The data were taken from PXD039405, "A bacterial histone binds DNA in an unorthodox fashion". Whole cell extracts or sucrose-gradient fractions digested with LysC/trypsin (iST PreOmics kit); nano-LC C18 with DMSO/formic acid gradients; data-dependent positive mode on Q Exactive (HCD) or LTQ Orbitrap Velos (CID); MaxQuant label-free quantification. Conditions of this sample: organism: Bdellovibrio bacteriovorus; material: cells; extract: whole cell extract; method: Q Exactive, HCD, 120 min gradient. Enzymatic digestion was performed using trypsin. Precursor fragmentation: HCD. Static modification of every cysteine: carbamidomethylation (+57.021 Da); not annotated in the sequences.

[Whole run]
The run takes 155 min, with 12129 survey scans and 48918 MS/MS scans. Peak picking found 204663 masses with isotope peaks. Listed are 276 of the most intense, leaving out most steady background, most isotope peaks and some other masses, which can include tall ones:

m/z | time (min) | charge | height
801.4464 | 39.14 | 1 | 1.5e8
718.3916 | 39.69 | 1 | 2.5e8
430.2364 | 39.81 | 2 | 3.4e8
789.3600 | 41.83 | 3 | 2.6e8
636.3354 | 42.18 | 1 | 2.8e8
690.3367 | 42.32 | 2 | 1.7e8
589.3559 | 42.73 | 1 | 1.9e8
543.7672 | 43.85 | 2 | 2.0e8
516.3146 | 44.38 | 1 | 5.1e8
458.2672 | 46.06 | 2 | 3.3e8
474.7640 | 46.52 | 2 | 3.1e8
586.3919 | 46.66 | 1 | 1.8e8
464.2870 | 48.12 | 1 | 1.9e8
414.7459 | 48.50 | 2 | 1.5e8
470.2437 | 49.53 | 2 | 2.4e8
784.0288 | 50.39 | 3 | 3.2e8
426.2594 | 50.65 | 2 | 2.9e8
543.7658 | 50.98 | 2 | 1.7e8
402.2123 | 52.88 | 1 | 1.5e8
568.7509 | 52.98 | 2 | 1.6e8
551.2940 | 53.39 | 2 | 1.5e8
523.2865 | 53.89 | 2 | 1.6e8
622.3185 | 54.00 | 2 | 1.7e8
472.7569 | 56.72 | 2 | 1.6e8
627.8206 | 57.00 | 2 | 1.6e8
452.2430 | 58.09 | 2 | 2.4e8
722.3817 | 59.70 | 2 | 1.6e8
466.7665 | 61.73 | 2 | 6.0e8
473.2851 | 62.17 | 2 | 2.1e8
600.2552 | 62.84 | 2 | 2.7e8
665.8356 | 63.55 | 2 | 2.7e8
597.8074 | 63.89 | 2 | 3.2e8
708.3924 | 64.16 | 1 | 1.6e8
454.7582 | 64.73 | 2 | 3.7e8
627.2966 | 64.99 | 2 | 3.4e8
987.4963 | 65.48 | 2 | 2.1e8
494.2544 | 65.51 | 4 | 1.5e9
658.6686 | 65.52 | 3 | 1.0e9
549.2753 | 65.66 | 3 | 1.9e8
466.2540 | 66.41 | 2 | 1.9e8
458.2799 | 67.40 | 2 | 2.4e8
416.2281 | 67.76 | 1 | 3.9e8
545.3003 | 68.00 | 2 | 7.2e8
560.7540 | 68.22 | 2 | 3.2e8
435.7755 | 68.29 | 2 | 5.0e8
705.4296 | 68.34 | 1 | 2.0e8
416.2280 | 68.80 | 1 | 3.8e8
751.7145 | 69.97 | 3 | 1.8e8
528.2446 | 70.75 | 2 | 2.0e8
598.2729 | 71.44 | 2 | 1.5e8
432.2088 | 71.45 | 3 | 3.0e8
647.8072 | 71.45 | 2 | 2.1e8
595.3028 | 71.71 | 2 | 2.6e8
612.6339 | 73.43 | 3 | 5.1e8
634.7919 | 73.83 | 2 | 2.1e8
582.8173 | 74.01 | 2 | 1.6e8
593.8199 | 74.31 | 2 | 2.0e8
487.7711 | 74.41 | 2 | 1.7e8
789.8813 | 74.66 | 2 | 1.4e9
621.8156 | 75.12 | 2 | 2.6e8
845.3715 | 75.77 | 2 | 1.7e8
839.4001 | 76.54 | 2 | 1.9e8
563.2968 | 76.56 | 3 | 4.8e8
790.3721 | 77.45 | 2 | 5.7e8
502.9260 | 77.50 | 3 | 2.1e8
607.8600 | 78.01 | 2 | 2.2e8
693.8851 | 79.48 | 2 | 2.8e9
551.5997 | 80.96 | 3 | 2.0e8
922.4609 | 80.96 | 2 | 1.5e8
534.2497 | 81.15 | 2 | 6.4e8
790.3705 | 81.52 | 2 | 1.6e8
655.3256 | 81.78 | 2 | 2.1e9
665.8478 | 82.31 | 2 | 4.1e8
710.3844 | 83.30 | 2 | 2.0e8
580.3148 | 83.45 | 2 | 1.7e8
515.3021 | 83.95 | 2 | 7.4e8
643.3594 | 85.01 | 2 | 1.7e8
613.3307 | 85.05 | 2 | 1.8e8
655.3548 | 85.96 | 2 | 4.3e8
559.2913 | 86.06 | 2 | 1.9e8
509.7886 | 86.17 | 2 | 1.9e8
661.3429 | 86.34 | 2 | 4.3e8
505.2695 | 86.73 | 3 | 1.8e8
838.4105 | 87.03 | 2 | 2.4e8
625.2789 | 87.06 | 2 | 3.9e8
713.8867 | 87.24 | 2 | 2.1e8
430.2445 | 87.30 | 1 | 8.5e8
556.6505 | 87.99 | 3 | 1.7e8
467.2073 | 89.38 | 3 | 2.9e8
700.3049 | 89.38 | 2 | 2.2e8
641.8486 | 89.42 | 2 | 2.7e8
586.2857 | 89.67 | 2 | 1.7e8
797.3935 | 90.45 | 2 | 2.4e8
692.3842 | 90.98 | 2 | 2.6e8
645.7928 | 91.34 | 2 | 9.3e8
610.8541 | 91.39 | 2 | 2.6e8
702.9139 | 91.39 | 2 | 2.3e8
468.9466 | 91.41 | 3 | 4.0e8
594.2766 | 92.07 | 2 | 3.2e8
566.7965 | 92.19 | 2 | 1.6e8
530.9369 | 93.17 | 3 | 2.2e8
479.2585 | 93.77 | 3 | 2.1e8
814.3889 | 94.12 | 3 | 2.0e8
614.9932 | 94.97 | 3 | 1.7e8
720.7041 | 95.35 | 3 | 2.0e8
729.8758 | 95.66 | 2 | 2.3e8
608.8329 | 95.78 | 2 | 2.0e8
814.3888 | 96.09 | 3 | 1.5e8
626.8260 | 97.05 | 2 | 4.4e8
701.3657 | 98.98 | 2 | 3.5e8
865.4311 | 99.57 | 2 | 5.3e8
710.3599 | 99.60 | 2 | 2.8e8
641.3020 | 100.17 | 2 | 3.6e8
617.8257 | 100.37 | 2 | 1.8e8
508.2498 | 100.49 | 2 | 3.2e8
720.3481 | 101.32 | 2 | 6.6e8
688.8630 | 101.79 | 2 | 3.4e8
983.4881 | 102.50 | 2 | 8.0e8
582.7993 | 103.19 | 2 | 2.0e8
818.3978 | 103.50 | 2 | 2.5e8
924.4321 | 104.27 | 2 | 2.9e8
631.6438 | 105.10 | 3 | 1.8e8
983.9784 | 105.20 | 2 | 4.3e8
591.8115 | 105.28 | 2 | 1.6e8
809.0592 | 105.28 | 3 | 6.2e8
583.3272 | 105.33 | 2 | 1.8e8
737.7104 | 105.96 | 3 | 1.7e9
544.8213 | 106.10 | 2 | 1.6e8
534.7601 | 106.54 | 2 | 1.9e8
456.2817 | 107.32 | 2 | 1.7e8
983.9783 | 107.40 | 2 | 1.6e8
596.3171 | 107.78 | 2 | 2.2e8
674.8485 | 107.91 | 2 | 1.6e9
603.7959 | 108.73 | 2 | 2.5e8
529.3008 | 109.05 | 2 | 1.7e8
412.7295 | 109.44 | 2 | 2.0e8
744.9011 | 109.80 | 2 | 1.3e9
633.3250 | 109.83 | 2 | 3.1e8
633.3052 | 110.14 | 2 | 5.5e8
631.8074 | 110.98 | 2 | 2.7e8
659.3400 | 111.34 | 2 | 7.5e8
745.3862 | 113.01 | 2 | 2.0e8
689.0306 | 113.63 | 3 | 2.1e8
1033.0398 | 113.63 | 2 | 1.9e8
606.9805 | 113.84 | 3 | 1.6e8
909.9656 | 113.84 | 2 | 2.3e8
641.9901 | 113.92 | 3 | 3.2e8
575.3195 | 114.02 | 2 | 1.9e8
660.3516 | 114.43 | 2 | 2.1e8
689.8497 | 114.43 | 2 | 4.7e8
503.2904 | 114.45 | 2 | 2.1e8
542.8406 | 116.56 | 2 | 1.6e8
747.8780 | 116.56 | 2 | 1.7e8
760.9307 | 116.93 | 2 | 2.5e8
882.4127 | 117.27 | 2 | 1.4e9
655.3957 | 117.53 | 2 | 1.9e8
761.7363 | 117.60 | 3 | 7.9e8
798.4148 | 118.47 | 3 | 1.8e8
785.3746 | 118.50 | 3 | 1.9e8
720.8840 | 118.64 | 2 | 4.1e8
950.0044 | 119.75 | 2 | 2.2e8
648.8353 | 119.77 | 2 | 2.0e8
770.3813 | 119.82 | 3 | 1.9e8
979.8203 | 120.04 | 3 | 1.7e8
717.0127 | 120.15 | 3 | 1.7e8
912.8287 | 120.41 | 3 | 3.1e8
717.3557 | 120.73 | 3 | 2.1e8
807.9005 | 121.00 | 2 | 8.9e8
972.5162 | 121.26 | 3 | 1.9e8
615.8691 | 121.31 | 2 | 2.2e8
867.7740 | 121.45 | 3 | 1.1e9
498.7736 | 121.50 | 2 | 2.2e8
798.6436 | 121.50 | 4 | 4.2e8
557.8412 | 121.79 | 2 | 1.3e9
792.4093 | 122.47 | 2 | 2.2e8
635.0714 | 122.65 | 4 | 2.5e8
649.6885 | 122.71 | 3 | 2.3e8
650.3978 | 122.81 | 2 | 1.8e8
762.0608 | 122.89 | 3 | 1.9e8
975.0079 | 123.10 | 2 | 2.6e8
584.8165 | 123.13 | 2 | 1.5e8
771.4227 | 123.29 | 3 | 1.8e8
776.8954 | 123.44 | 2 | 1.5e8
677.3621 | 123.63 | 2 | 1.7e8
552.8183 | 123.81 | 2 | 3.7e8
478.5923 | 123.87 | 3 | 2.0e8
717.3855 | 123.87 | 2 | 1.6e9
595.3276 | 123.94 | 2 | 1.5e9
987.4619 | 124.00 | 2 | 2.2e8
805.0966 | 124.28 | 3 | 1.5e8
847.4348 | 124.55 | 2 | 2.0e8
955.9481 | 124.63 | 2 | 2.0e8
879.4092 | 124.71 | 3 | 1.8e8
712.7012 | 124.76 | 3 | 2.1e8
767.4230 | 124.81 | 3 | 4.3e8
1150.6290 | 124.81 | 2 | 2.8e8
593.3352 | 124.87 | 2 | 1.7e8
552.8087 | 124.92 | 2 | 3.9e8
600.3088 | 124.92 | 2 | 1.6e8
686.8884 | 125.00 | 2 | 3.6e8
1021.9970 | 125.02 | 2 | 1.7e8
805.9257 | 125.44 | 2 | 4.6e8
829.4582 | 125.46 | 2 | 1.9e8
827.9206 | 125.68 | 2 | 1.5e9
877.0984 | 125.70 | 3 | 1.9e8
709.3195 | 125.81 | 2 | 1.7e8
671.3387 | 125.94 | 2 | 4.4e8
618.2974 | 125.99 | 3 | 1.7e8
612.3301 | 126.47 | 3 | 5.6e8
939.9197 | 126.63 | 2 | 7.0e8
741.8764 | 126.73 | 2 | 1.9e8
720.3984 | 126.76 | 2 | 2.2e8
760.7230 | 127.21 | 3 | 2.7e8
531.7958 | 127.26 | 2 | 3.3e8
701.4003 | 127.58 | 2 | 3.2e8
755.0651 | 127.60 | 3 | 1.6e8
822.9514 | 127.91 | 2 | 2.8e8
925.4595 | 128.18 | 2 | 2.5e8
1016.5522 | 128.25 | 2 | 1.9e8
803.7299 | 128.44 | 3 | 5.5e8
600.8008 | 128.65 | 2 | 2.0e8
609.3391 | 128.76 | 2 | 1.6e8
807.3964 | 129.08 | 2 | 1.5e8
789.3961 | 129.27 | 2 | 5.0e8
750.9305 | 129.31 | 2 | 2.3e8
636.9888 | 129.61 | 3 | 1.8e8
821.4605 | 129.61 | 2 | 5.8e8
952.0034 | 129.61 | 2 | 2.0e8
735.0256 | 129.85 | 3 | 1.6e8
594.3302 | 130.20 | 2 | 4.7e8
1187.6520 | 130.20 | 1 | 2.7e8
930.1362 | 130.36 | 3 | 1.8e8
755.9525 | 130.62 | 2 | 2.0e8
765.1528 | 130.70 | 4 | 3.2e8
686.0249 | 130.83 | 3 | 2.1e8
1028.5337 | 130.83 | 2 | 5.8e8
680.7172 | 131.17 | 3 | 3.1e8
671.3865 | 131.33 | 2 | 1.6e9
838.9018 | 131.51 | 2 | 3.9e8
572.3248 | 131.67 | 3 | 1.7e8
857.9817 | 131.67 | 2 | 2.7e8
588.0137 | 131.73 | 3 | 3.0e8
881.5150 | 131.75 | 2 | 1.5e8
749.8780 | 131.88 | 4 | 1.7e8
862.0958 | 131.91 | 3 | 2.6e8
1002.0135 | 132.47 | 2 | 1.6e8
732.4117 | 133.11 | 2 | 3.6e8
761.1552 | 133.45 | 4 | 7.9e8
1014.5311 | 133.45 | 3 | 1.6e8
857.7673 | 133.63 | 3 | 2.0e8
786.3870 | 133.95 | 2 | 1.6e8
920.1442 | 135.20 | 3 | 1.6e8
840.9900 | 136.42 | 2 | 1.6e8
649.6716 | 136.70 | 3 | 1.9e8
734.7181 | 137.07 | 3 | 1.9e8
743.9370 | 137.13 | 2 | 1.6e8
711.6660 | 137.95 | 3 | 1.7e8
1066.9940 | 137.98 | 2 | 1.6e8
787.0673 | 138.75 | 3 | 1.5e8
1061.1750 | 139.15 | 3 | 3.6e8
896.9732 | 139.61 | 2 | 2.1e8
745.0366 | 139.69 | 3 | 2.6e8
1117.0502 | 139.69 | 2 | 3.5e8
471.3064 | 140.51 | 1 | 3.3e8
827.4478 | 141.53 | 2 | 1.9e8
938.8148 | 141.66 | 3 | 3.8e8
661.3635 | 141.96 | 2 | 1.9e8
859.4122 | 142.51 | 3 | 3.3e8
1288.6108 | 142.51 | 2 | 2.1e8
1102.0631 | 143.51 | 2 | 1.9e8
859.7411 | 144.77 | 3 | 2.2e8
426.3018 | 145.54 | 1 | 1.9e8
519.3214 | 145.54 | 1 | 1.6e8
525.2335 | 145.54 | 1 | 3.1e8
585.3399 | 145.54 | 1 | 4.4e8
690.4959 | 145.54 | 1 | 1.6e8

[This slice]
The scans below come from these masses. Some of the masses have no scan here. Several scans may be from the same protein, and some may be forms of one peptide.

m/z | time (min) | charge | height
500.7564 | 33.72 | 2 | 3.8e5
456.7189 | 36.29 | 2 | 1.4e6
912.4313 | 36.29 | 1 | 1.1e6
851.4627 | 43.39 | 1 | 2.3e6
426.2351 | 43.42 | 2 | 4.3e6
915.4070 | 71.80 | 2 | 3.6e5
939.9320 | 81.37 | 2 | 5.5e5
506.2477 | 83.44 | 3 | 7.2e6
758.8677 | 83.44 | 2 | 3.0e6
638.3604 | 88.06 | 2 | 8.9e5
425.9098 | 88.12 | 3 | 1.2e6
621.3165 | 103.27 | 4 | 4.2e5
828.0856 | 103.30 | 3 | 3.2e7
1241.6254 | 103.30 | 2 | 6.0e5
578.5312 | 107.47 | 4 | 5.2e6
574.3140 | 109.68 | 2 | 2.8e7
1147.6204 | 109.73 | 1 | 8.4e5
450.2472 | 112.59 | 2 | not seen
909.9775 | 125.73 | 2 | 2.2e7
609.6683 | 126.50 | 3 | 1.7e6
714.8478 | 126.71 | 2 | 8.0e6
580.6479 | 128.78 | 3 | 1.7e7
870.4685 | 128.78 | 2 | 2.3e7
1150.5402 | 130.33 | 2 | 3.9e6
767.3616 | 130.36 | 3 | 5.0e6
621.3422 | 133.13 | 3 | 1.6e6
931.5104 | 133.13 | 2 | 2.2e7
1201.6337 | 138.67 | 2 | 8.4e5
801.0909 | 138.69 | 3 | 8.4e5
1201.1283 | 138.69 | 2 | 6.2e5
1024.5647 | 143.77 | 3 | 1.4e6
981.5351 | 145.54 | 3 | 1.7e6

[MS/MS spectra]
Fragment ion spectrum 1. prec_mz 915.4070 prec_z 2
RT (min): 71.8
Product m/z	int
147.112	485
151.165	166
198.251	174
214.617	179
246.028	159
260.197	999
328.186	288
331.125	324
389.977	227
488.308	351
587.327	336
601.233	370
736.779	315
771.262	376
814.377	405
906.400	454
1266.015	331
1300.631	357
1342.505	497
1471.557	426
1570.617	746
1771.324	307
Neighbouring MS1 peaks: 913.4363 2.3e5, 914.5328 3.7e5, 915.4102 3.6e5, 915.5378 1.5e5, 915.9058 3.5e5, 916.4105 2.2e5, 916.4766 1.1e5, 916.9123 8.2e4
Candidate peptides: not identified

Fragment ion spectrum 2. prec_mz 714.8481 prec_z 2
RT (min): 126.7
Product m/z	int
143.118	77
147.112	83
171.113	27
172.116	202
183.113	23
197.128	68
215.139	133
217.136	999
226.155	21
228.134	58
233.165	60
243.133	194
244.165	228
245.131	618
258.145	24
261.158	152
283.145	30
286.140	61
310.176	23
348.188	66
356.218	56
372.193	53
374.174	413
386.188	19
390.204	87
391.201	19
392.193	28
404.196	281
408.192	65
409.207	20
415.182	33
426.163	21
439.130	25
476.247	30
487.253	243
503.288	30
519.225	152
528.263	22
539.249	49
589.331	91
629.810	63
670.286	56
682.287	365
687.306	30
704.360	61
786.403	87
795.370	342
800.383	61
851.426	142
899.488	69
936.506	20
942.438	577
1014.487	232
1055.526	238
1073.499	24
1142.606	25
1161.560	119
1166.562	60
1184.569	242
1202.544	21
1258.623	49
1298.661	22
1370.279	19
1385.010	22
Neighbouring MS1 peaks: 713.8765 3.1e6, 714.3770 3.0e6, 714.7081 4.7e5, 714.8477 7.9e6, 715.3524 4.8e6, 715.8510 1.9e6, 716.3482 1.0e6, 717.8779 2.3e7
Candidate peptides:
1. MLEIFLYDCPK (almost certain)
From: Mcp protein (mcp, Q6MPC5)
Ion assignments: 147.11: y1+ | 215.14: internal-LE-CO | 217.14: a2+ | 226.16: y2-H2O+ | 243.13: internal-LE | 244.17: y2+ | 245.13: b2+ | 356.22: internal-LEI | 372.19: internal-EIF-H2O | 374.17: b3+ | 386.19: y3-H2O+ | 390.20: internal-EIF | 404.20: y3+ | 439.13: internal-YDC | 487.25: b4+ | 503.29: internal-LEIF | 519.23: y4+ | 528.26: y8++ | 539.25: internal-FLYD | 682.29: y5+ | 795.37: y6+ | 942.44: y7+ | 1055.53: y8+ | 1166.56: y9-H2O+ | 1184.57: y9+
Likely co-fragmented peptide: DGIELLGLEPENK (2+, m/z 713.88): 261.16: y2+ | 286.14: b3+ | 415.18: b4+ | 786.40: y7+ | 899.49: y8+

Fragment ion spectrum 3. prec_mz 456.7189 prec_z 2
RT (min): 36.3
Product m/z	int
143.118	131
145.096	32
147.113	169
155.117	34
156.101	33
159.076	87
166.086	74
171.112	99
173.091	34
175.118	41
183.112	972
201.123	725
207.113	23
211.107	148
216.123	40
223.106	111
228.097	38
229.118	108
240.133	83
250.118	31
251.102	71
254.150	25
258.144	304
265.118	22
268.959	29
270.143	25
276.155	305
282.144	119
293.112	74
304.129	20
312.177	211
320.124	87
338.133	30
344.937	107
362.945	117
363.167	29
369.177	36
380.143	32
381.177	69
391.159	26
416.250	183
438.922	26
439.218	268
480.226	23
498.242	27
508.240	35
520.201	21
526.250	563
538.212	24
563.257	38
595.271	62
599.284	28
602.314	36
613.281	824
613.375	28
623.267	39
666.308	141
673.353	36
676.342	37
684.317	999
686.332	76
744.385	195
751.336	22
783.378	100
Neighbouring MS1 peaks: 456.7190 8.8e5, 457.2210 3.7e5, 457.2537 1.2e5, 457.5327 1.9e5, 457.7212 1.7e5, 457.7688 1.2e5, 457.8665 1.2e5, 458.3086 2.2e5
Candidate peptides:
1. EVASSYEK (almost certain)
From: Mcp protein (mcp, Q6MPC5)
Ion assignments: 143.12: internal-VA-CO | 147.11: y1+ | 159.08: internal-AS | 171.11: internal-VA | 201.12: a2+ | 211.11: b2-H2O+ | 223.11: internal-SY-CO | 229.12: b2+ | 251.10: internal-SY | 258.14: y2-H2O+ | 265.12: internal-YE-CO | 276.16: y2+ | 282.14: b3-H2O+ | 293.11: internal-YE | 320.12: internal-SSY-H2O | 338.13: internal-SSY | 369.18: b4-H2O+ | 380.14: internal-SYE | 439.22: y3+ | 508.24: y4-H2O+ | 526.25: y4+ | 595.27: y5-H2O+ | 613.28: y5+ | 666.31: y6-H2O+ | 684.32: y6+ | 783.38: y7+

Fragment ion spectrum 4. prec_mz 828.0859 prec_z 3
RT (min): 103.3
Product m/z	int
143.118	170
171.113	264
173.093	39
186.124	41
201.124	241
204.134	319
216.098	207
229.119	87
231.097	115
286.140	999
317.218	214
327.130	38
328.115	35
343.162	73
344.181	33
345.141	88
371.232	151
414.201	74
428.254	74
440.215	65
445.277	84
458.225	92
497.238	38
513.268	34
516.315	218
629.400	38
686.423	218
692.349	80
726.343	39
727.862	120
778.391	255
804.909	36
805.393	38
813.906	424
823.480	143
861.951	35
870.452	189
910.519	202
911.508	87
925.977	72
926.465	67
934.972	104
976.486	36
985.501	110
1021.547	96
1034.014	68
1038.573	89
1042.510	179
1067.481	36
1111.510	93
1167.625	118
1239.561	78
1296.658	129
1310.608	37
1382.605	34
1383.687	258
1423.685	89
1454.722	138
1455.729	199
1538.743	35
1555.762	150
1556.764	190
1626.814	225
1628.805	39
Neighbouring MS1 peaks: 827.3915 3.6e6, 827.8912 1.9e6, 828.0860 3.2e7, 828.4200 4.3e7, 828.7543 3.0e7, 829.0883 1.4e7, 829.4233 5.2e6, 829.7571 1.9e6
Candidate peptides:
1. VADLNTEIATASEEQSHGIAQIGK (almost certain)
From: Mcp protein (mcp, Q6MPC5)
Ion assignments: 143.12: a2+ | 171.11: b2+ | 173.09: internal-AT | 186.12: y2-H2O+ | 201.12: internal-DL-CO | 204.13: y2+ | 216.10: internal-NT | 229.12: internal-DL | 231.10: internal-TE | 286.14: b3+ | 317.22: y3+ | 327.13: internal-NTE-H2O | 343.16: internal-DLN | 344.18: internal-TEI | 345.14: internal-NTE | 414.20: internal-ADLN | 428.25: y4-NH3+ | 445.28: y4+ | 458.23: internal-LNTE | 513.27: b5+ | 516.32: y5+ | 629.40: y6+ | 686.42: y7+ | 692.35: y13++ | 727.86: y14++ | 778.39: y15++ | 804.91: y16-H2O++ | 805.39: y16-NH3++ | 813.91: y16++ | 823.48: y8+ | 870.45: y17++ | 910.52: y9+ | 925.98: y18-H2O++ | 926.47: y18-NH3++ | 934.97: y18++ | 976.49: y19-H2O++ | 985.50: y19++ | 1021.55: y10-NH3+ | 1034.01: y20-NH3++ | 1038.57: y10+ | 1042.51: y20++ | 1167.63: y11+ | 1296.66: y12+ | 1383.69: y13+ | 1454.72: y14+ | 1455.73: y14+ isotope | 1538.74: y15-NH3+ | 1555.76: y15+ | 1556.76: y15+ isotope | 1626.81: y16+

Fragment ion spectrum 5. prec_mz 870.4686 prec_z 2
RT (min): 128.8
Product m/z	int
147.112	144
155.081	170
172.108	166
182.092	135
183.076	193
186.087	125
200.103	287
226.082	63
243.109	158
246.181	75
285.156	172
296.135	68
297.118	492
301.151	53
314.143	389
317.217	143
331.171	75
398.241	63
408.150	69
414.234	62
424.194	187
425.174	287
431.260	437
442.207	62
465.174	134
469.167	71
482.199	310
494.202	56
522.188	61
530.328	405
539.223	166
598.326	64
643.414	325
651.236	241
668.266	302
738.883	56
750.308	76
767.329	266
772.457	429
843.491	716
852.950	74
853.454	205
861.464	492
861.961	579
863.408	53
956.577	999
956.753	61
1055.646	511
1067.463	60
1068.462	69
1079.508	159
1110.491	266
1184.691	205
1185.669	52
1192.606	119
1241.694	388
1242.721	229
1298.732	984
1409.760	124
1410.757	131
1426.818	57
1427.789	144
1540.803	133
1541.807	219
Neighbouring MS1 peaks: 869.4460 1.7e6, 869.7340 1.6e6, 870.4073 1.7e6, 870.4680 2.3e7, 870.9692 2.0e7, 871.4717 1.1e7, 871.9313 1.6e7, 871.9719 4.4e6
Candidate peptides:
1. QANQGGEVLAEIVNAVK (almost certain)
From: Mcp protein (mcp, Q6MPC5)
Ion assignments: 147.11: y1+ | 172.11: a2+ | 182.09: b2-H2O+ | 183.08: b2-NH3+ | 186.09: internal-AN | 200.10: b2+ | 243.11: internal-NQ | 246.18: y2+ | 285.16: internal-VNA | 296.14: b3-H2O+ | 297.12: b3-NH3+ | 314.14: b3+ | 317.22: y3+ | 398.24: internal-IVNA | 414.23: y4-NH3+ | 424.19: b4-H2O+ | 425.17: b4-NH3+ | 431.26: y4+ | 442.21: b4+ | 482.20: b5-NH3+ | 530.33: y5+ | 539.22: b6-NH3+ | 643.41: y6+ | 668.27: b7-NH3+ | 767.33: b8-NH3+ | 772.46: y7+ | 843.49: y8+ | 861.46: p-H2O++ | 861.96: p-NH3++ | 956.58: y9+ | 1055.65: y10+ | 1079.51: b11-H2O+ | 1184.69: y11+ | 1192.61: b12-H2O+ | 1241.69: y12+ | 1298.73: y13+ | 1409.76: y14-NH3+ | 1410.76: y14-NH3+ isotope

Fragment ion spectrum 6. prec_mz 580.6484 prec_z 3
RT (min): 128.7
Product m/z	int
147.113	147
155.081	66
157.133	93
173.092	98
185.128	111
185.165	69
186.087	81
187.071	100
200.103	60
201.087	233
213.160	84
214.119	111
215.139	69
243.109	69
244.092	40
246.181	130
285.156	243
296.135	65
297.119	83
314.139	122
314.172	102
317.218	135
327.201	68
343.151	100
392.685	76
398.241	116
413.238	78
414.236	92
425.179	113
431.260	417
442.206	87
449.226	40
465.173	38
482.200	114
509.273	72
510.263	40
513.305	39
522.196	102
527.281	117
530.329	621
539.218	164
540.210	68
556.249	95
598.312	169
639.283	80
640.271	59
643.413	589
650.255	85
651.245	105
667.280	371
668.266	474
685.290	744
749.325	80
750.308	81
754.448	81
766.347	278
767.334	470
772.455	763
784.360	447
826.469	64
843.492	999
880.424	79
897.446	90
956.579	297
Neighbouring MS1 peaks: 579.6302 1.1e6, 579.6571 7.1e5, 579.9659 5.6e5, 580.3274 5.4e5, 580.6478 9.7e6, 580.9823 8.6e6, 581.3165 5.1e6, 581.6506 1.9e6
Same neutral mass as scan 5, in a different charge state and at about the same time. The peaks in common include that scan's y2+, y3+, y4+, y5+, y6+, y7+, y8+ and y9+.
Candidate peptides:
1. QANQGGEVLAEIVNAVK (almost certain)
From: Mcp protein (mcp, Q6MPC5)
Ion assignments: 147.11: y1+ | 157.13: internal-LA-CO | 173.09: internal-AE-CO | 185.13: internal-LA | 185.17: internal-VL-CO | 186.09: internal-AN | 187.07: internal-GE | 200.10: b2+ | 201.09: internal-AE | 213.16: internal-VL | 214.12: internal-VN | 243.11: internal-NQ | 244.09: internal-GGE | 246.18: y2+ | 285.16: internal-VNA | 296.14: b3-H2O+ | 297.12: b3-NH3+ | 314.17: internal-LAE | 317.22: y3+ | 327.20: internal-IVN | 398.24: internal-IVNA | 413.24: internal-EVLA | 414.24: y4-NH3+ | 425.18: b4-NH3+ | 431.26: y4+ | 442.21: b4+ | 482.20: b5-NH3+ | 513.31: y5-NH3+ | 530.33: y5+ | 539.22: b6-NH3+ | 556.25: b6+ | 643.41: y6+ | 667.28: b7-H2O+ | 668.27: b7-NH3+ | 685.29: b7+ | 754.45: y7-H2O+ | 766.35: b8-H2O+ | 767.33: b8-NH3+ | 772.46: y7+ | 784.36: b8+ | 826.47: y8-NH3+ | 843.49: y8+ | 880.42: b9-NH3+ | 897.45: b9+ | 956.58: y9+

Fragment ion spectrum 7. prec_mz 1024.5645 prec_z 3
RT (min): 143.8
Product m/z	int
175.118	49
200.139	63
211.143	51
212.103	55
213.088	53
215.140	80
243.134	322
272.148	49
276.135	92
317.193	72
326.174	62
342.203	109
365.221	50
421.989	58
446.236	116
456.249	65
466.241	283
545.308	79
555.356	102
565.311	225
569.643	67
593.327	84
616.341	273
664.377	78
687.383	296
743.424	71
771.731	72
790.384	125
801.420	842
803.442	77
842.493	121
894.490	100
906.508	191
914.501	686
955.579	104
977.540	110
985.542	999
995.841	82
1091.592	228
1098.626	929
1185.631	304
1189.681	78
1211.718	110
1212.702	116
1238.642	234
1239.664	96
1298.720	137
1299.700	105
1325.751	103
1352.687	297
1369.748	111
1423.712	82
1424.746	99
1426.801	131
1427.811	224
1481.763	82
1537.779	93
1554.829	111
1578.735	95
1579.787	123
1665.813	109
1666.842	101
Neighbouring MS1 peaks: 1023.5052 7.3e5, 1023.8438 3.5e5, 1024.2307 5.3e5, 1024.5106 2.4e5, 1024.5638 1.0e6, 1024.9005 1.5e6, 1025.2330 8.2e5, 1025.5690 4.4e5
Candidate peptides:
1. KIAEITSVIDDIAFQTNLLALNAAVEAAR picked at isotope +1 (almost certain)
From: Mcp protein (mcp, Q6MPC5)
Ion assignments: 175.12: y1+ | 215.14: internal-IT | 243.13: internal-EI | 276.14: internal-FQ | 317.19: y3+ | 446.24: y4+ | 545.31: y5+ | 555.36: b5+ | 593.33: b11++ | 616.34: y6+ | 687.38: y7+ | 743.42: b7+ | 801.42: y8+ | 842.49: b8+ | 914.50: y9+ | 955.58: b9+ | 985.54: y10+ | 1098.63: y11+ | 1185.63: b11+ | 1211.72: y12+ | 1298.72: b12+ | 1325.75: y13+ | 1369.75: b13+ | 1426.80: y14+ | 1427.81: y14+ isotope | 1554.83: y15+

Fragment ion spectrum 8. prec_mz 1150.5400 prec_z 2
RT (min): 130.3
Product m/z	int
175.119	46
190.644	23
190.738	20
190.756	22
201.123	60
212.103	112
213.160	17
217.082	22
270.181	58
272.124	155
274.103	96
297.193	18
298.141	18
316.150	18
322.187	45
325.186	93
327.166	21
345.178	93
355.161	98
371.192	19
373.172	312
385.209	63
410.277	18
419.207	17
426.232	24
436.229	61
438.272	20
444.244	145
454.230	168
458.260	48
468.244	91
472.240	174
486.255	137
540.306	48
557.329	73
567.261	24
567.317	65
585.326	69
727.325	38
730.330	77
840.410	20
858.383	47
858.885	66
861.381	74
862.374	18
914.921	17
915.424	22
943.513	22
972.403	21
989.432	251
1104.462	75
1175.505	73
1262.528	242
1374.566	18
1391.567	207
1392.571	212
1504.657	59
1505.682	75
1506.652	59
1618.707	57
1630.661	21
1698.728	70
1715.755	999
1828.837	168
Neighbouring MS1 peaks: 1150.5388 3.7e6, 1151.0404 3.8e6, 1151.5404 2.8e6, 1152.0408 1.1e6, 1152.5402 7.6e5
Candidate peptides:
1. VTDGVLPNIESADQMYMNFR (almost certain)
From: Mcp protein (mcp, Q6MPC5)
Ion assignments: 175.12: y1+ | 201.12: b2+ | 212.10: internal-PN | 213.16: internal-VL | 217.08: internal-TD | 270.18: internal-GVL | 272.12: internal-DGV | 274.10: internal-TDG | 298.14: b3-H2O+ | 316.15: b3+ | 322.19: y2+ | 325.19: internal-LPN | 345.18: a4+ | 355.16: b4-H2O+ | 373.17: b4+ | 385.21: internal-DGVL | 419.21: y3-NH3+ | 436.23: y3+ | 438.27: internal-LPNI | 444.24: a5+ | 454.23: b5-H2O+ | 472.24: b5+ | 557.33: a6+ | 567.32: b6-H2O+ | 585.33: b6+ | 730.33: y5+ | 858.38: y14++ | 858.89: y14++ isotope | 861.38: y6+ | 914.92: y15++ | 915.42: y15++ isotope | 972.40: y7-NH3+ | 989.43: y7+ | 1104.46: y8+ | 1175.51: y9+ | 1262.53: y10+ | 1391.57: y11+ | 1392.57: y11+ isotope | 1504.66: y12+ | 1618.71: y13+ | 1698.73: y14-NH3+ | 1715.76: y14+ | 1828.84: y15+

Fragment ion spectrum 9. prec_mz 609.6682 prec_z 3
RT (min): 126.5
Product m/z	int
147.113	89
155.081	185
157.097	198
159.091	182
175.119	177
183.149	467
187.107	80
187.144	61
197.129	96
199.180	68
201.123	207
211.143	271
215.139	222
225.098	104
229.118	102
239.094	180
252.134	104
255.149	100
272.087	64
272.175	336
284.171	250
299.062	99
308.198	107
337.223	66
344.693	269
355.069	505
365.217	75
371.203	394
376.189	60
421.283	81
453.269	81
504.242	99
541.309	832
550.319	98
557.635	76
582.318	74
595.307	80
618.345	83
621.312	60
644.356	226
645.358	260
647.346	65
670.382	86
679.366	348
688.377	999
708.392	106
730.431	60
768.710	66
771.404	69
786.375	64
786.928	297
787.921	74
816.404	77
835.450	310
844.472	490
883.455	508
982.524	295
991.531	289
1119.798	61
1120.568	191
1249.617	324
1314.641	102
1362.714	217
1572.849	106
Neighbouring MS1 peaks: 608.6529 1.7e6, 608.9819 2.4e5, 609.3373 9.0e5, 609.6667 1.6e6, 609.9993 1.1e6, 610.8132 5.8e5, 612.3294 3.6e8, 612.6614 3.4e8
Candidate peptides:
1. VGPPIIEEFGVFGISHK picked at isotope +1 (almost certain)
From: ABC transporter, periplasmic amino acid-binding protein (Bd2450, Q6MKE6)
Ion assignments: 147.11: y1+ | 155.08: internal-GP | 157.10: b2+ | 183.15: internal-PI-CO | 201.12: internal-IS | 211.14: internal-PI | 225.10: internal-SH | 252.13: internal-GPP | 284.17: y2+ | 308.20: internal-PPI | 344.69: y6++ | 365.22: internal-GPPI | 371.20: y3+ | 421.28: internal-PPII | 453.27: internal-PIIE | 541.31: y5+ | 550.32: internal-PPIIE | 679.37: internal-PPIIEE | 688.38: y6+ | 786.93: y14++ | 835.45: b8+ | 844.47: y8+ | 982.52: b9+ | 991.53: y9+ | 1120.57: y10+ | 1249.62: y11+ | 1362.71: y12+ | 1572.85: y14+

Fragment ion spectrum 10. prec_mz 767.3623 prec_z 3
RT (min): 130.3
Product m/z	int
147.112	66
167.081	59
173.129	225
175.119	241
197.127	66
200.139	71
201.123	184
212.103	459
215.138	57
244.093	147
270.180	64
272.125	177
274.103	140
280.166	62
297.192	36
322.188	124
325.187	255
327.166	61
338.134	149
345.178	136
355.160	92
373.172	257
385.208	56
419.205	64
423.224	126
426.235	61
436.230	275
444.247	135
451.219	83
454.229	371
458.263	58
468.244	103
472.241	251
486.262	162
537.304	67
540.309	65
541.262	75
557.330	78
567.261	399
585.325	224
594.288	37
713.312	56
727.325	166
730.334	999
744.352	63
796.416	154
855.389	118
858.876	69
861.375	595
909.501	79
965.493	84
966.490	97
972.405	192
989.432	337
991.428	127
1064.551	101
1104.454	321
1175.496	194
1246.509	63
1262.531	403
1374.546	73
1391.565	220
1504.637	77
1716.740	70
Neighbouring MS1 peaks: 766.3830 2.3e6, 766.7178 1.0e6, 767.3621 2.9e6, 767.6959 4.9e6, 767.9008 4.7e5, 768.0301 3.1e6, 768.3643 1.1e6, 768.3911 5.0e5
The same neutral mass as scan 8, in a different charge state and at about the same time. Shared peaks include scan 8's y3+, y5+, y6+, y7+, y8+, y9+, y10+ and y11+.
Candidate peptides:
1. VTDGVLPNIESADQMYMNFR (almost certain)
From: Mcp protein (mcp, Q6MPC5)
Ion assignments: 173.13: a2+ | 175.12: y1+ | 201.12: b2+ | 212.10: internal-PN | 244.09: internal-DQ | 270.18: internal-GVL | 272.13: internal-DGV | 274.10: internal-TDG | 322.19: y2+ | 325.19: internal-LPN | 345.18: a4+ | 355.16: b4-H2O+ | 373.17: b4+ | 385.21: internal-DGVL | 419.21: y3-NH3+ | 436.23: y3+ | 444.25: a5+ | 454.23: b5-H2O+ | 472.24: b5+ | 541.26: internal-PNIES | 557.33: a6+ | 585.33: b6+ | 713.31: y5-NH3+ | 730.33: y5+ | 796.42: b8+ | 861.38: y6+ | 909.50: b9+ | 972.41: y7-NH3+ | 989.43: y7+ | 1104.45: y8+ | 1175.50: y9+ | 1262.53: y10+ | 1374.55: y11-NH3+ | 1391.57: y11+

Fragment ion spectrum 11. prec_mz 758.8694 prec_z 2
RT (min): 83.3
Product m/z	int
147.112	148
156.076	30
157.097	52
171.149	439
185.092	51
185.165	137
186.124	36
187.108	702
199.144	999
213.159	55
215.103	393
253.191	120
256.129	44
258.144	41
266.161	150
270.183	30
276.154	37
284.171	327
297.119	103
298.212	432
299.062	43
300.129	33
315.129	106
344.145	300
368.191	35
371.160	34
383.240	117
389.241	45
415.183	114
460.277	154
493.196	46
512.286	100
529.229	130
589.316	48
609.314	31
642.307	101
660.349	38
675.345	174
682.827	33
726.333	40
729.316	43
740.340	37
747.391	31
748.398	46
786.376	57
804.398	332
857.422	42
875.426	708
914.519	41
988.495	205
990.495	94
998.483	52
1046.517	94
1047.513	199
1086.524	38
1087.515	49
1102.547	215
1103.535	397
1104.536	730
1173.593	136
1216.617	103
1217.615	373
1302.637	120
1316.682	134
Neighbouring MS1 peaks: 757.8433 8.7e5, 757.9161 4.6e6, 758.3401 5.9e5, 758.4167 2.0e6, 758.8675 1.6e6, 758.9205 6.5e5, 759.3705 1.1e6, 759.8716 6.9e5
Candidate peptides:
1. DVEANIAEYEVHK (almost certain)
From: Mcp protein (mcp, Q6MPC5)
Ion assignments: 147.11: y1+ | 187.11: a2+ | 215.10: b2+ | 266.16: y2-H2O+ | 284.17: y2+ | 297.12: internal-EAN-H2O | 315.13: internal-EAN | 344.15: b3+ | 383.24: y3+ | 415.18: b4+ | 493.20: internal-AEYE | 512.29: y4+ | 529.23: b5+ | 642.31: b6+ | 675.35: y5+ | 786.38: y6-H2O+ | 804.40: y6+ | 857.42: y7-H2O+ | 875.43: y7+ | 988.50: y8+ | 1102.55: y9+ | 1173.59: y10+ | 1302.64: y11+
Likely co-fragmented peptide: VVVLGGNAGSAEALEK (2+, m/z 757.41): 199.14: b2+ | 276.15: y2+ | 298.21: b3+ | 389.24: y3+ | 460.28: y4+ | 589.32: y5+ | 747.39: y7+ | 1046.52: y11+ | 1103.54: y12+ | 1216.62: y13+

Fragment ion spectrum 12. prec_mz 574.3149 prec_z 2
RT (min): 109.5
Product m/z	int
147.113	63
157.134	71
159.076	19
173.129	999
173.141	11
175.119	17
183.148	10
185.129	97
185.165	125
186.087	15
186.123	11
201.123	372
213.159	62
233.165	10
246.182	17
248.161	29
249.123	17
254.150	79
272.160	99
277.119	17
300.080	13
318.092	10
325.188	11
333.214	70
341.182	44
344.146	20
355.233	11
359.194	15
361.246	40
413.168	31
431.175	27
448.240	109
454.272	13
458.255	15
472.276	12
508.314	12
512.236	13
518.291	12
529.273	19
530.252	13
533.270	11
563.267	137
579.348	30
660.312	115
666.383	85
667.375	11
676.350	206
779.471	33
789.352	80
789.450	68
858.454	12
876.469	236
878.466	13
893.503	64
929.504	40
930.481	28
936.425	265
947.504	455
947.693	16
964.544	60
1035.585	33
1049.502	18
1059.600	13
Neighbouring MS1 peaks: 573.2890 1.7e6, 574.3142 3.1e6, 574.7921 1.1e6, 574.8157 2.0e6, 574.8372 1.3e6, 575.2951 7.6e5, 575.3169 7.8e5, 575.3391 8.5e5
Candidate peptides:
1. SIASLIDDSVK (almost certain)
From: Mcp protein (mcp, Q6MPC5)
Ion assignments: 147.11: y1+ | 159.08: internal-AS | 173.13: a2+ | 201.12: b2+ | 246.18: y2+ | 254.15: b3-H2O+ | 272.16: b3+ | 300.08: internal-DDS-H2O | 318.09: internal-DDS | 333.21: y3+ | 341.18: b4-H2O+ | 344.15: internal-IDD | 359.19: b4+ | 431.18: internal-IDDS | 448.24: y4+ | 472.28: b5+ | 563.27: y5+ | 676.35: y6+ | 858.45: y8-H2O+ | 876.47: y8+ | 930.48: y9-NH3+ | 947.50: y9+
Likely co-fragmented peptide: LAANLSAFITK (2+, m/z 574.84): 185.13: b2+ | 248.16: y2+ | 361.25: y3+ | 508.31: y4+ | 579.35: y5+ | 666.38: y6+ | 779.47: y7+ | 893.50: y8+ | 964.54: y9+ | 1035.59: y10+

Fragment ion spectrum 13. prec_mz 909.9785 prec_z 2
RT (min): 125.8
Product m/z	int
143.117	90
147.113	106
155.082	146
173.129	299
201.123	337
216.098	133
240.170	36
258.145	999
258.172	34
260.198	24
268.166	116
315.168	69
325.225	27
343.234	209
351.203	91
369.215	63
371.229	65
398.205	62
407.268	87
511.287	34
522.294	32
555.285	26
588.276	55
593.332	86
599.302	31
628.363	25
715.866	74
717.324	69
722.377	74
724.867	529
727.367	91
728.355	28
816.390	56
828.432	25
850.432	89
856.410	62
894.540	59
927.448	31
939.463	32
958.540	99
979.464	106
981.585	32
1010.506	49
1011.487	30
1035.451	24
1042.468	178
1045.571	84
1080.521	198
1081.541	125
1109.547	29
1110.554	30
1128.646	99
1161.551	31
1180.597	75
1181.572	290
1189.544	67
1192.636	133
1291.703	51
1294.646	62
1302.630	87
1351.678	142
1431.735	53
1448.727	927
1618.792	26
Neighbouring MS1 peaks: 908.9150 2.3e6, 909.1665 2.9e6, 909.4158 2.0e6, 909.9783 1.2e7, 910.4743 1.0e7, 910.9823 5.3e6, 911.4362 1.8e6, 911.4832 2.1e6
Candidate peptides:
1. SLGLPGLTTEQEADFIK (almost certain)
From: Mcp protein (mcp, Q6MPC5)
Ion assignments: 147.11: y1+ | 155.08: internal-PG | 173.13: a2+ | 201.12: b2+ | 258.15: b3+ | 260.20: y2+ | 268.17: internal-GLP | 343.23: a4+ | 369.22: internal-PGLT | 371.23: b4+ | 407.27: y3+ | 522.29: y4+ | 593.33: y5+ | 599.30: internal-PGLTTE | 715.87: y13-H2O++ | 722.38: y6+ | 724.87: y13++ | 850.43: y7+ | 979.46: y8+ | 1080.52: y9+ | 1181.57: y10+ | 1294.65: y11+ | 1351.68: y12+ | 1448.73: y13+
Likely co-fragmented peptide: TNVTLVFSPM(+15.99)QALLAAK (2+, m/z 910.51): 216.10: b2+ | 315.17: b3+ | 628.36: b6+ | 958.54: y9+ | 1045.57: y10+ | 1192.64: y11+ | 1291.70: y12+

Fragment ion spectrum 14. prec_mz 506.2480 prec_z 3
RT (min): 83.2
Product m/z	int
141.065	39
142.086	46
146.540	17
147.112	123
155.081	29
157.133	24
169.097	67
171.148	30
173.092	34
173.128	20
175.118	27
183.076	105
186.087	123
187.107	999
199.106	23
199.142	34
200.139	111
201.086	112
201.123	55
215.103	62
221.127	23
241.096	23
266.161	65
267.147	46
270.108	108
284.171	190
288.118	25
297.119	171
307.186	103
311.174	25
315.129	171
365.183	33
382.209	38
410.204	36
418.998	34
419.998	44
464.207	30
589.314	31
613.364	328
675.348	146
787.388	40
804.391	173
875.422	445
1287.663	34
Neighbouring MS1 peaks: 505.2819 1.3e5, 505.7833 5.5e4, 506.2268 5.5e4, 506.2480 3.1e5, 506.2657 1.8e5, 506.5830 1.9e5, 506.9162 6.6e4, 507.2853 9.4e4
The same neutral mass as scan 11, in a different charge state and at about the same time. Shared peaks include that scan's b2+, y1+, y2+, y5+, y6+ and y7+.
Candidate peptides:
1. DVEANIAEYEVHK (almost certain)
From: Mcp protein (mcp, Q6MPC5)
Ion assignments: 147.11: y1+ | 173.09: internal-EA-CO | 183.08: internal-EA-H2O | 186.09: internal-AN | 187.11: a2+ | 201.09: internal-EA | 215.10: b2+ | 266.16: y2-H2O+ | 267.15: y2-NH3+ | 284.17: y2+ | 297.12: internal-EAN-H2O | 315.13: internal-EAN | 675.35: y5+ | 804.39: y6+ | 875.42: y7+

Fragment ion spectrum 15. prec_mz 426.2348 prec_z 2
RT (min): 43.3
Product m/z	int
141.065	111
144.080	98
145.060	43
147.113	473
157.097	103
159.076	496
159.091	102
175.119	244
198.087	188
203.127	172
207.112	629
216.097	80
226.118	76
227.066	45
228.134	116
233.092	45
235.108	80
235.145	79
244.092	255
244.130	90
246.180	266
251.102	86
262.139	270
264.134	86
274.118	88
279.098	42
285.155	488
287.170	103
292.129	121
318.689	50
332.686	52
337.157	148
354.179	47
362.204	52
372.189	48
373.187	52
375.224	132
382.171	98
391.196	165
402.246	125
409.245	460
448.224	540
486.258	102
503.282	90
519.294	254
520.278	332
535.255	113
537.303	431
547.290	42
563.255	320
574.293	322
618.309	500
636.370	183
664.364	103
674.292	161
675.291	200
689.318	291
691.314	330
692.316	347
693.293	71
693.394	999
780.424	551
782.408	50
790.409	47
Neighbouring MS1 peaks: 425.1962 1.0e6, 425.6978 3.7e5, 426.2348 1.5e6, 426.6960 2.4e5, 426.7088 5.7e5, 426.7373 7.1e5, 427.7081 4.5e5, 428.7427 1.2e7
Candidate peptides:
1. ASGVQYVK (almost certain)
From: Mcp protein (mcp, Q6MPC5)
Ion assignments: 141.07: b2-H2O+ | 147.11: y1+ | 159.08: b2+ | 198.09: b3-H2O+ | 216.10: b3+ | 226.12: internal-SGV-H2O | 244.13: internal-SGV | 246.18: y2+ | 285.16: internal-GVQ | 318.69: y5++ | 372.19: internal-SGVQ | 391.20: internal-VQY | 409.25: y3+ | 519.29: y4-H2O+ | 520.28: y4-NH3+ | 537.30: y4+ | 636.37: y5+ | 693.39: y6+ | 780.42: y7+

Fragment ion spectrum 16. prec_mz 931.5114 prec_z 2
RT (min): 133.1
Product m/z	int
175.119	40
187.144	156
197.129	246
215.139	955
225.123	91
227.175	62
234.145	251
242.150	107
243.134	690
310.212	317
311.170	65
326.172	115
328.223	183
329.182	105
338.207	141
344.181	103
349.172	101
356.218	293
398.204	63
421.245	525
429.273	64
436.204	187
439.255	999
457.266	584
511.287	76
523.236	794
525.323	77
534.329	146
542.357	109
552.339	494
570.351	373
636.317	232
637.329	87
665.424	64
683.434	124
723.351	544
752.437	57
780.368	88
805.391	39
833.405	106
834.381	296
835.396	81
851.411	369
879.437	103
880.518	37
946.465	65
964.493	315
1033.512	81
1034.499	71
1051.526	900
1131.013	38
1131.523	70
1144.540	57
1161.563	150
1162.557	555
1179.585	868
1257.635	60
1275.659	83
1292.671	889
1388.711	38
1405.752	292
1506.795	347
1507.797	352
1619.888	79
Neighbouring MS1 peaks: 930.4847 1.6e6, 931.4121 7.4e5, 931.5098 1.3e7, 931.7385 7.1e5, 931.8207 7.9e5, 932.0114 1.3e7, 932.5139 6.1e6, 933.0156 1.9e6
Candidate peptides:
1. EIITLIQSIQSISSDSK (almost certain)
From: Mcp protein (mcp, Q6MPC5)
Ion assignments: 215.14: a2+ | 225.12: b2-H2O+ | 227.18: internal-II | 234.15: y2+ | 242.15: internal-IQ | 243.13: b2+ | 311.17: internal-IQS-H2O | 328.22: a3+ | 329.18: internal-IQS | 338.21: b3-H2O+ | 349.17: y3+ | 356.22: b3+ | 429.27: a4+ | 436.20: y4+ | 439.26: b4-H2O+ | 457.27: b4+ | 523.24: y5+ | 542.36: a5+ | 552.34: b5-H2O+ | 570.35: b5+ | 636.32: y6+ | 665.42: b6-H2O+ | 683.43: b6+ | 723.35: y7+ | 833.41: y8-H2O+ | 834.38: y8-NH3+ | 851.41: y8+ | 880.52: b8-H2O+ | 964.49: y9+ | 1033.51: y10-H2O+ | 1034.50: y10-NH3+ | 1051.53: y10+ | 1162.56: y11-NH3+ | 1179.59: y11+ | 1292.67: y12+ | 1405.75: y13+ | 1506.80: y14+ | 1507.80: y14+ isotope | 1619.89: y15+

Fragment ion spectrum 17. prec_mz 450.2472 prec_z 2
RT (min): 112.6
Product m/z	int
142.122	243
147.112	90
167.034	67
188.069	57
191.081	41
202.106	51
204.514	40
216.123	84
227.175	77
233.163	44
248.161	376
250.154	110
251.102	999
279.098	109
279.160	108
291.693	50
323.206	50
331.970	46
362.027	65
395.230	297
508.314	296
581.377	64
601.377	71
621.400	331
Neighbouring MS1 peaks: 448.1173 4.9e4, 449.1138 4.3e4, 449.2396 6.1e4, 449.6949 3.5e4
Candidate peptides:
1. DYLLFTK (almost certain)
From: ABC transporter, periplasmic amino acid-binding protein (Bd2450, Q6MKE6)
Ion assignments: 147.11: y1+ | 227.18: internal-LL | 248.16: y2+ | 251.10: a2+ | 279.10: b2+ | 395.23: y3+ | 508.31: y4+ | 621.40: y5+

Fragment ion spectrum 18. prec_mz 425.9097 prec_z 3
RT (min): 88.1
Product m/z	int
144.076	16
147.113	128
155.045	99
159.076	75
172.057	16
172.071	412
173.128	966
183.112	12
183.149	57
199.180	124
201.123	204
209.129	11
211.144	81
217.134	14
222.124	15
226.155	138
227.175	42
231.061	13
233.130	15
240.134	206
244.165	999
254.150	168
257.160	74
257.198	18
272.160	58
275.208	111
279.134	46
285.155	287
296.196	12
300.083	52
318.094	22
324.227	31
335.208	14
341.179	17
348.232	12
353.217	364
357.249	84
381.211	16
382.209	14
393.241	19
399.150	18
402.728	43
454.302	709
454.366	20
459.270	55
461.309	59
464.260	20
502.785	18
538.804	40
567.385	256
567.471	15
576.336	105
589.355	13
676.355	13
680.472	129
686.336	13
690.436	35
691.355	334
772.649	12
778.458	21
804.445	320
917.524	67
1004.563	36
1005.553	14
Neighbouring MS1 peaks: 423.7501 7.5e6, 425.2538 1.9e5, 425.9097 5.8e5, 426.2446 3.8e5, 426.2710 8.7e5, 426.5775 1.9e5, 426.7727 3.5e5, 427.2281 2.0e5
Compared with scan 12, this peptide measures about 128.09 Da heavier. Shared peaks include that scan's b2+, b3+ and y1+. Moved by the same mass: that scan's y3+ to 461.31 (y4+ here), y4+ to 576.34 (y5+ here), y5+ to 691.36 (y6+ here), y6+ to 804.45 (y7+ here), y8+ to 1004.56 (y9+ here).
Candidate peptides:
1. SIASLIDDSVKK (almost certain)
From: Mcp protein (mcp, Q6MPC5)
Ion assignments: 147.11: y1+ | 159.08: internal-AS | 173.13: a2+ | 183.11: b2-H2O+ | 199.18: internal-LI-CO | 201.12: b2+ | 227.18: internal-LI | 231.06: internal-DD | 244.17: a3+ | 254.15: b3-H2O+ | 257.20: y2-H2O+ | 272.16: b3+ | 275.21: y2+ | 300.08: internal-DDS-H2O | 318.09: internal-DDS | 341.18: b4-H2O+ | 357.25: y3-NH3+ | 402.73: y7++ | 459.27: y8++ | 461.31: y4+ | 502.79: y9++ | 576.34: y5+ | 691.36: y6+ | 804.45: y7+ | 917.52: y8+ | 1004.56: y9+
Likely co-fragmented peptide: GNLIPLPK (2+, m/z 426.27): 172.07: b2+ | 285.16: b3+ | 454.30: y4+ | 567.39: y5+ | 680.47: y6+

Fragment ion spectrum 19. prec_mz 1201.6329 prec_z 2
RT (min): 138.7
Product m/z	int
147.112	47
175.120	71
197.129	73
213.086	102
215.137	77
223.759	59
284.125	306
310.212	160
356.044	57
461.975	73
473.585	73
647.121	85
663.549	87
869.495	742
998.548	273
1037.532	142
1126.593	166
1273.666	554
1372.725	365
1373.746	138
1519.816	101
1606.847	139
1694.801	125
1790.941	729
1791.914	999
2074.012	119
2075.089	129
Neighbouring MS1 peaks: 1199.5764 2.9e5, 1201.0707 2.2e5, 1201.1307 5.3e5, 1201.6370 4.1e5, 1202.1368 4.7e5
Candidate peptides:
1. LTLPDAPSSFVFQEPNLLAWR picked at isotope +1 (almost certain)
From: ABC-type nitrate transporter, ATP-binding protein (nrtC, Q6MLI7)
Ion assignments: 175.12: y1+ | 197.13: b2-H2O+ | 213.09: internal-PD | 215.14: b2+ | 284.13: internal-PDA | 310.21: b3-H2O+ | 869.50: y7+ | 998.55: y8+ | 1037.53: y18++ | 1126.59: y9+ | 1273.67: y10+ | 1372.73: y11+ | 1519.82: y12+ | 1606.85: y13+ | 1790.94: y15+ | 2074.01: y18+

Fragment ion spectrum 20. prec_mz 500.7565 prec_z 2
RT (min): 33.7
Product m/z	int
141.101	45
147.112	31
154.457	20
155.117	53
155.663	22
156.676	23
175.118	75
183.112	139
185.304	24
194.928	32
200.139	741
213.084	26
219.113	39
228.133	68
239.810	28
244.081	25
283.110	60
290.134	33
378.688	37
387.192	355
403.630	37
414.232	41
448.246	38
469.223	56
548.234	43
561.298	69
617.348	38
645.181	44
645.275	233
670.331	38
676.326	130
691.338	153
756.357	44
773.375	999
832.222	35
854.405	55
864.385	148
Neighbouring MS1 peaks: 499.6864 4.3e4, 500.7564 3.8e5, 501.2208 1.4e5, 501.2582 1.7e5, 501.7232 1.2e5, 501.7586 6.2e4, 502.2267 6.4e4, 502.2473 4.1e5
Candidate peptides:
1. NLPDEERK (almost certain)
From: ABC-type nitrate transporter, ATP-binding protein (nrtC, Q6MLI7)
Ion assignments: 147.11: y1+ | 200.14: a2+ | 228.13: b2+ | 387.19: y6++ | 561.30: y4+ | 676.33: y5+ | 756.36: y6-NH3+ | 773.38: y6+ | 854.41: b7+

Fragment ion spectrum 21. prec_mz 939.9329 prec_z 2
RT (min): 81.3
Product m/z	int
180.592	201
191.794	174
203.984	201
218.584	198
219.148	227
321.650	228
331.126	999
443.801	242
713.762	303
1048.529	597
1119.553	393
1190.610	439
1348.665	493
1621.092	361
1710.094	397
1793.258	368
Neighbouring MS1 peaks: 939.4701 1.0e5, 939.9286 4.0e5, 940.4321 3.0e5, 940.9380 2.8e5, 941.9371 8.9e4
Candidate peptides:
1. SDQAESAAASEGTDEVLKA (highly likely)
From: Mcp protein (mcp, Q6MPC5)
Ion assignments: 331.13: b3+ | 1048.53: y10+ | 1119.55: y11+ | 1190.61: y12+ | 1348.67: y14+

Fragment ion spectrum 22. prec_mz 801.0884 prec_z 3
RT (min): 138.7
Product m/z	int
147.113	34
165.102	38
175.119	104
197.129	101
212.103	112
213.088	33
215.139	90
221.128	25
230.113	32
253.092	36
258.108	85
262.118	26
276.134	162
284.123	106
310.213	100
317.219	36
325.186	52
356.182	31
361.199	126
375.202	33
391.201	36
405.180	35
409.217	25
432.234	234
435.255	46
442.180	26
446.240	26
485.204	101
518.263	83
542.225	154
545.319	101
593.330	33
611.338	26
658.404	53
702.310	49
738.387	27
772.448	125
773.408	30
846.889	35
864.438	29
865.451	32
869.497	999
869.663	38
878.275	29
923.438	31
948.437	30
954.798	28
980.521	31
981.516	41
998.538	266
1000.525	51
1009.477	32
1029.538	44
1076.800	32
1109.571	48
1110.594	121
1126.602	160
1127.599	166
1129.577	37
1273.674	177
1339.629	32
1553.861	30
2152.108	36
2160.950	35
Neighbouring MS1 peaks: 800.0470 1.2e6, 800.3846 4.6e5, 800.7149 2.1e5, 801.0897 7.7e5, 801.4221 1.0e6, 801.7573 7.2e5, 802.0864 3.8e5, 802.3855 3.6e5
Candidate peptides:
1. LTLPDAPSSFVFQEPNLLAWR (almost certain)
From: ABC-type nitrate transporter, ATP-binding protein (nrtC, Q6MLI7)
Ion assignments: 175.12: y1+ | 197.13: b2-H2O+ | 212.10: internal-PN | 213.09: internal-PD | 215.14: b2+ | 230.11: internal-QE-CO | 258.11: internal-QE | 276.13: internal-FQ | 284.12: internal-PDA | 310.21: b3-H2O+ | 325.19: internal-PNL | 361.20: y2+ | 375.20: internal-VFQ | 405.18: internal-FQE | 432.23: y3+ | 435.26: y7++ | 518.26: internal-PSSFV | 545.32: y4+ | 593.33: b6-H2O+ | 611.34: b6+ | 658.40: y5+ | 772.45: y6+ | 864.44: b9-H2O+ | 869.50: y7+ | 980.52: y8-H2O+ | 981.52: y8-NH3+ | 998.54: y8+ | 1029.54: b10+ | 1109.57: y9-NH3+ | 1110.59: b11-H2O+ | 1126.60: y9+ | 1127.60: y9+ isotope | 1273.67: y10+

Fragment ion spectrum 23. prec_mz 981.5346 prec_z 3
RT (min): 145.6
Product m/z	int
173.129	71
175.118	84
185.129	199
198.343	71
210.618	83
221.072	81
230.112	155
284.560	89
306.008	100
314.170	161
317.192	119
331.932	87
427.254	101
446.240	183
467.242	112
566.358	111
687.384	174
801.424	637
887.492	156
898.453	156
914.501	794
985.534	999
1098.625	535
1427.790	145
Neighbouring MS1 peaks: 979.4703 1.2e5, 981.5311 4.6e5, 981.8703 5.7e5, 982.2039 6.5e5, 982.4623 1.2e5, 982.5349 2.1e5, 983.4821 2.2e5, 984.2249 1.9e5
Candidate peptides:
1. IAEITSVIDDIAFQTNLLALNAAVEAAR (highly likely)
From: Mcp protein (mcp, Q6MPC5)
Ion assignments: 175.12: y1+ | 185.13: b2+ | 230.11: internal-QT | 314.17: b3+ | 317.19: y3+ | 427.25: b4+ | 446.24: y4+ | 687.38: y7+ | 801.42: y8+ | 914.50: y9+ | 985.53: y10+ | 1098.63: y11+

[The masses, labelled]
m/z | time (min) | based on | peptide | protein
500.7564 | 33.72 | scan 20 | NLPDEERK | nrtC
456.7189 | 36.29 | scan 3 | EVASSYEK | mcp
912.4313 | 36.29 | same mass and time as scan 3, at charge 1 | EVASSYEK | mcp
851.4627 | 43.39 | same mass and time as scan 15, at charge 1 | ASGVQYVK | mcp
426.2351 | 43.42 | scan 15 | ASGVQYVK | mcp
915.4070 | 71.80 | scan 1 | not assigned | -
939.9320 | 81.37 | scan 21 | SDQAESAAASEGTDEVLKA | mcp
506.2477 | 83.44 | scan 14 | DVEANIAEYEVHK | mcp
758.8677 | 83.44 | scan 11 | DVEANIAEYEVHK | mcp
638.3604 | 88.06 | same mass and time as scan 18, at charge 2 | SIASLIDDSVKK | mcp
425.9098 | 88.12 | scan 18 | SIASLIDDSVKK | mcp
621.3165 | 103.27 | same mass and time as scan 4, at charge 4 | VADLNTEIATASEEQSHGIAQIGK | mcp
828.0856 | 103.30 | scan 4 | VADLNTEIATASEEQSHGIAQIGK | mcp
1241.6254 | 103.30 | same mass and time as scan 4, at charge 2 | VADLNTEIATASEEQSHGIAQIGK | mcp
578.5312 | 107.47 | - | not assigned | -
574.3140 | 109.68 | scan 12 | SIASLIDDSVK | mcp
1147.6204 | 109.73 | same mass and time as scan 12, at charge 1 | SIASLIDDSVK | mcp
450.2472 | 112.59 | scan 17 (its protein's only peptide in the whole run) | DYLLFTK | ABC transporter, periplasmic amino acid-binding protein (Q6MKE6) (rests on one peptide)
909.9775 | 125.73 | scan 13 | SLGLPGLTTEQEADFIK | mcp
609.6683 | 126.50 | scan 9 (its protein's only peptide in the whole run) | VGPPIIEEFGVFGISHK picked at isotope +1 | ABC transporter, periplasmic amino acid-binding protein (Q6MKE6) (rests on one peptide)
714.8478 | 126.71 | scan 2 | MLEIFLYDCPK | mcp
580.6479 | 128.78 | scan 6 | QANQGGEVLAEIVNAVK | mcp
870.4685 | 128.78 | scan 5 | QANQGGEVLAEIVNAVK | mcp
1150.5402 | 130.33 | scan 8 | VTDGVLPNIESADQMYMNFR | mcp
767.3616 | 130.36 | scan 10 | VTDGVLPNIESADQMYMNFR | mcp
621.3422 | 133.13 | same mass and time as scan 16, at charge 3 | EIITLIQSIQSISSDSK | mcp
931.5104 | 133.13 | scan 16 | EIITLIQSIQSISSDSK | mcp
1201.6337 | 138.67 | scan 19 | LTLPDAPSSFVFQEPNLLAWR picked at isotope +1 | nrtC
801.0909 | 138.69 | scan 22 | LTLPDAPSSFVFQEPNLLAWR | nrtC
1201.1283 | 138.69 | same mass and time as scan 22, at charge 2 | LTLPDAPSSFVFQEPNLLAWR | nrtC
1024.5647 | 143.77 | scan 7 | KIAEITSVIDDIAFQTNLLALNAAVEAAR picked at isotope +1 | mcp
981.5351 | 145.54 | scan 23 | IAEITSVIDDIAFQTNLLALNAAVEAAR | mcp

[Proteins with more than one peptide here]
- Scans 2, 3, 4, 5, 6, 7, 8, 10, 11, 12, 13, 14, 15, 16, 18, 21 and 23: 14 peptides of Mcp protein (mcp, Q6MPC5). These scans cover residues 35-62, 70-99, 147-157, 175-182, 301-346, 374-385, 392-408, 410-433 and 481-499 of its 511 residues.
- Scans 9 and 17: 2 peptides of ABC transporter, periplasmic amino acid-binding protein (Bd2450, Q6MKE6). These scans cover residues 89-95 and 197-213 of its 239 residues.
- Scans 19, 20 and 22: 2 peptides of ABC-type nitrate transporter, ATP-binding protein (nrtC, Q6MLI7). These scans cover residues 83-103 and 121-128 of its 266 residues.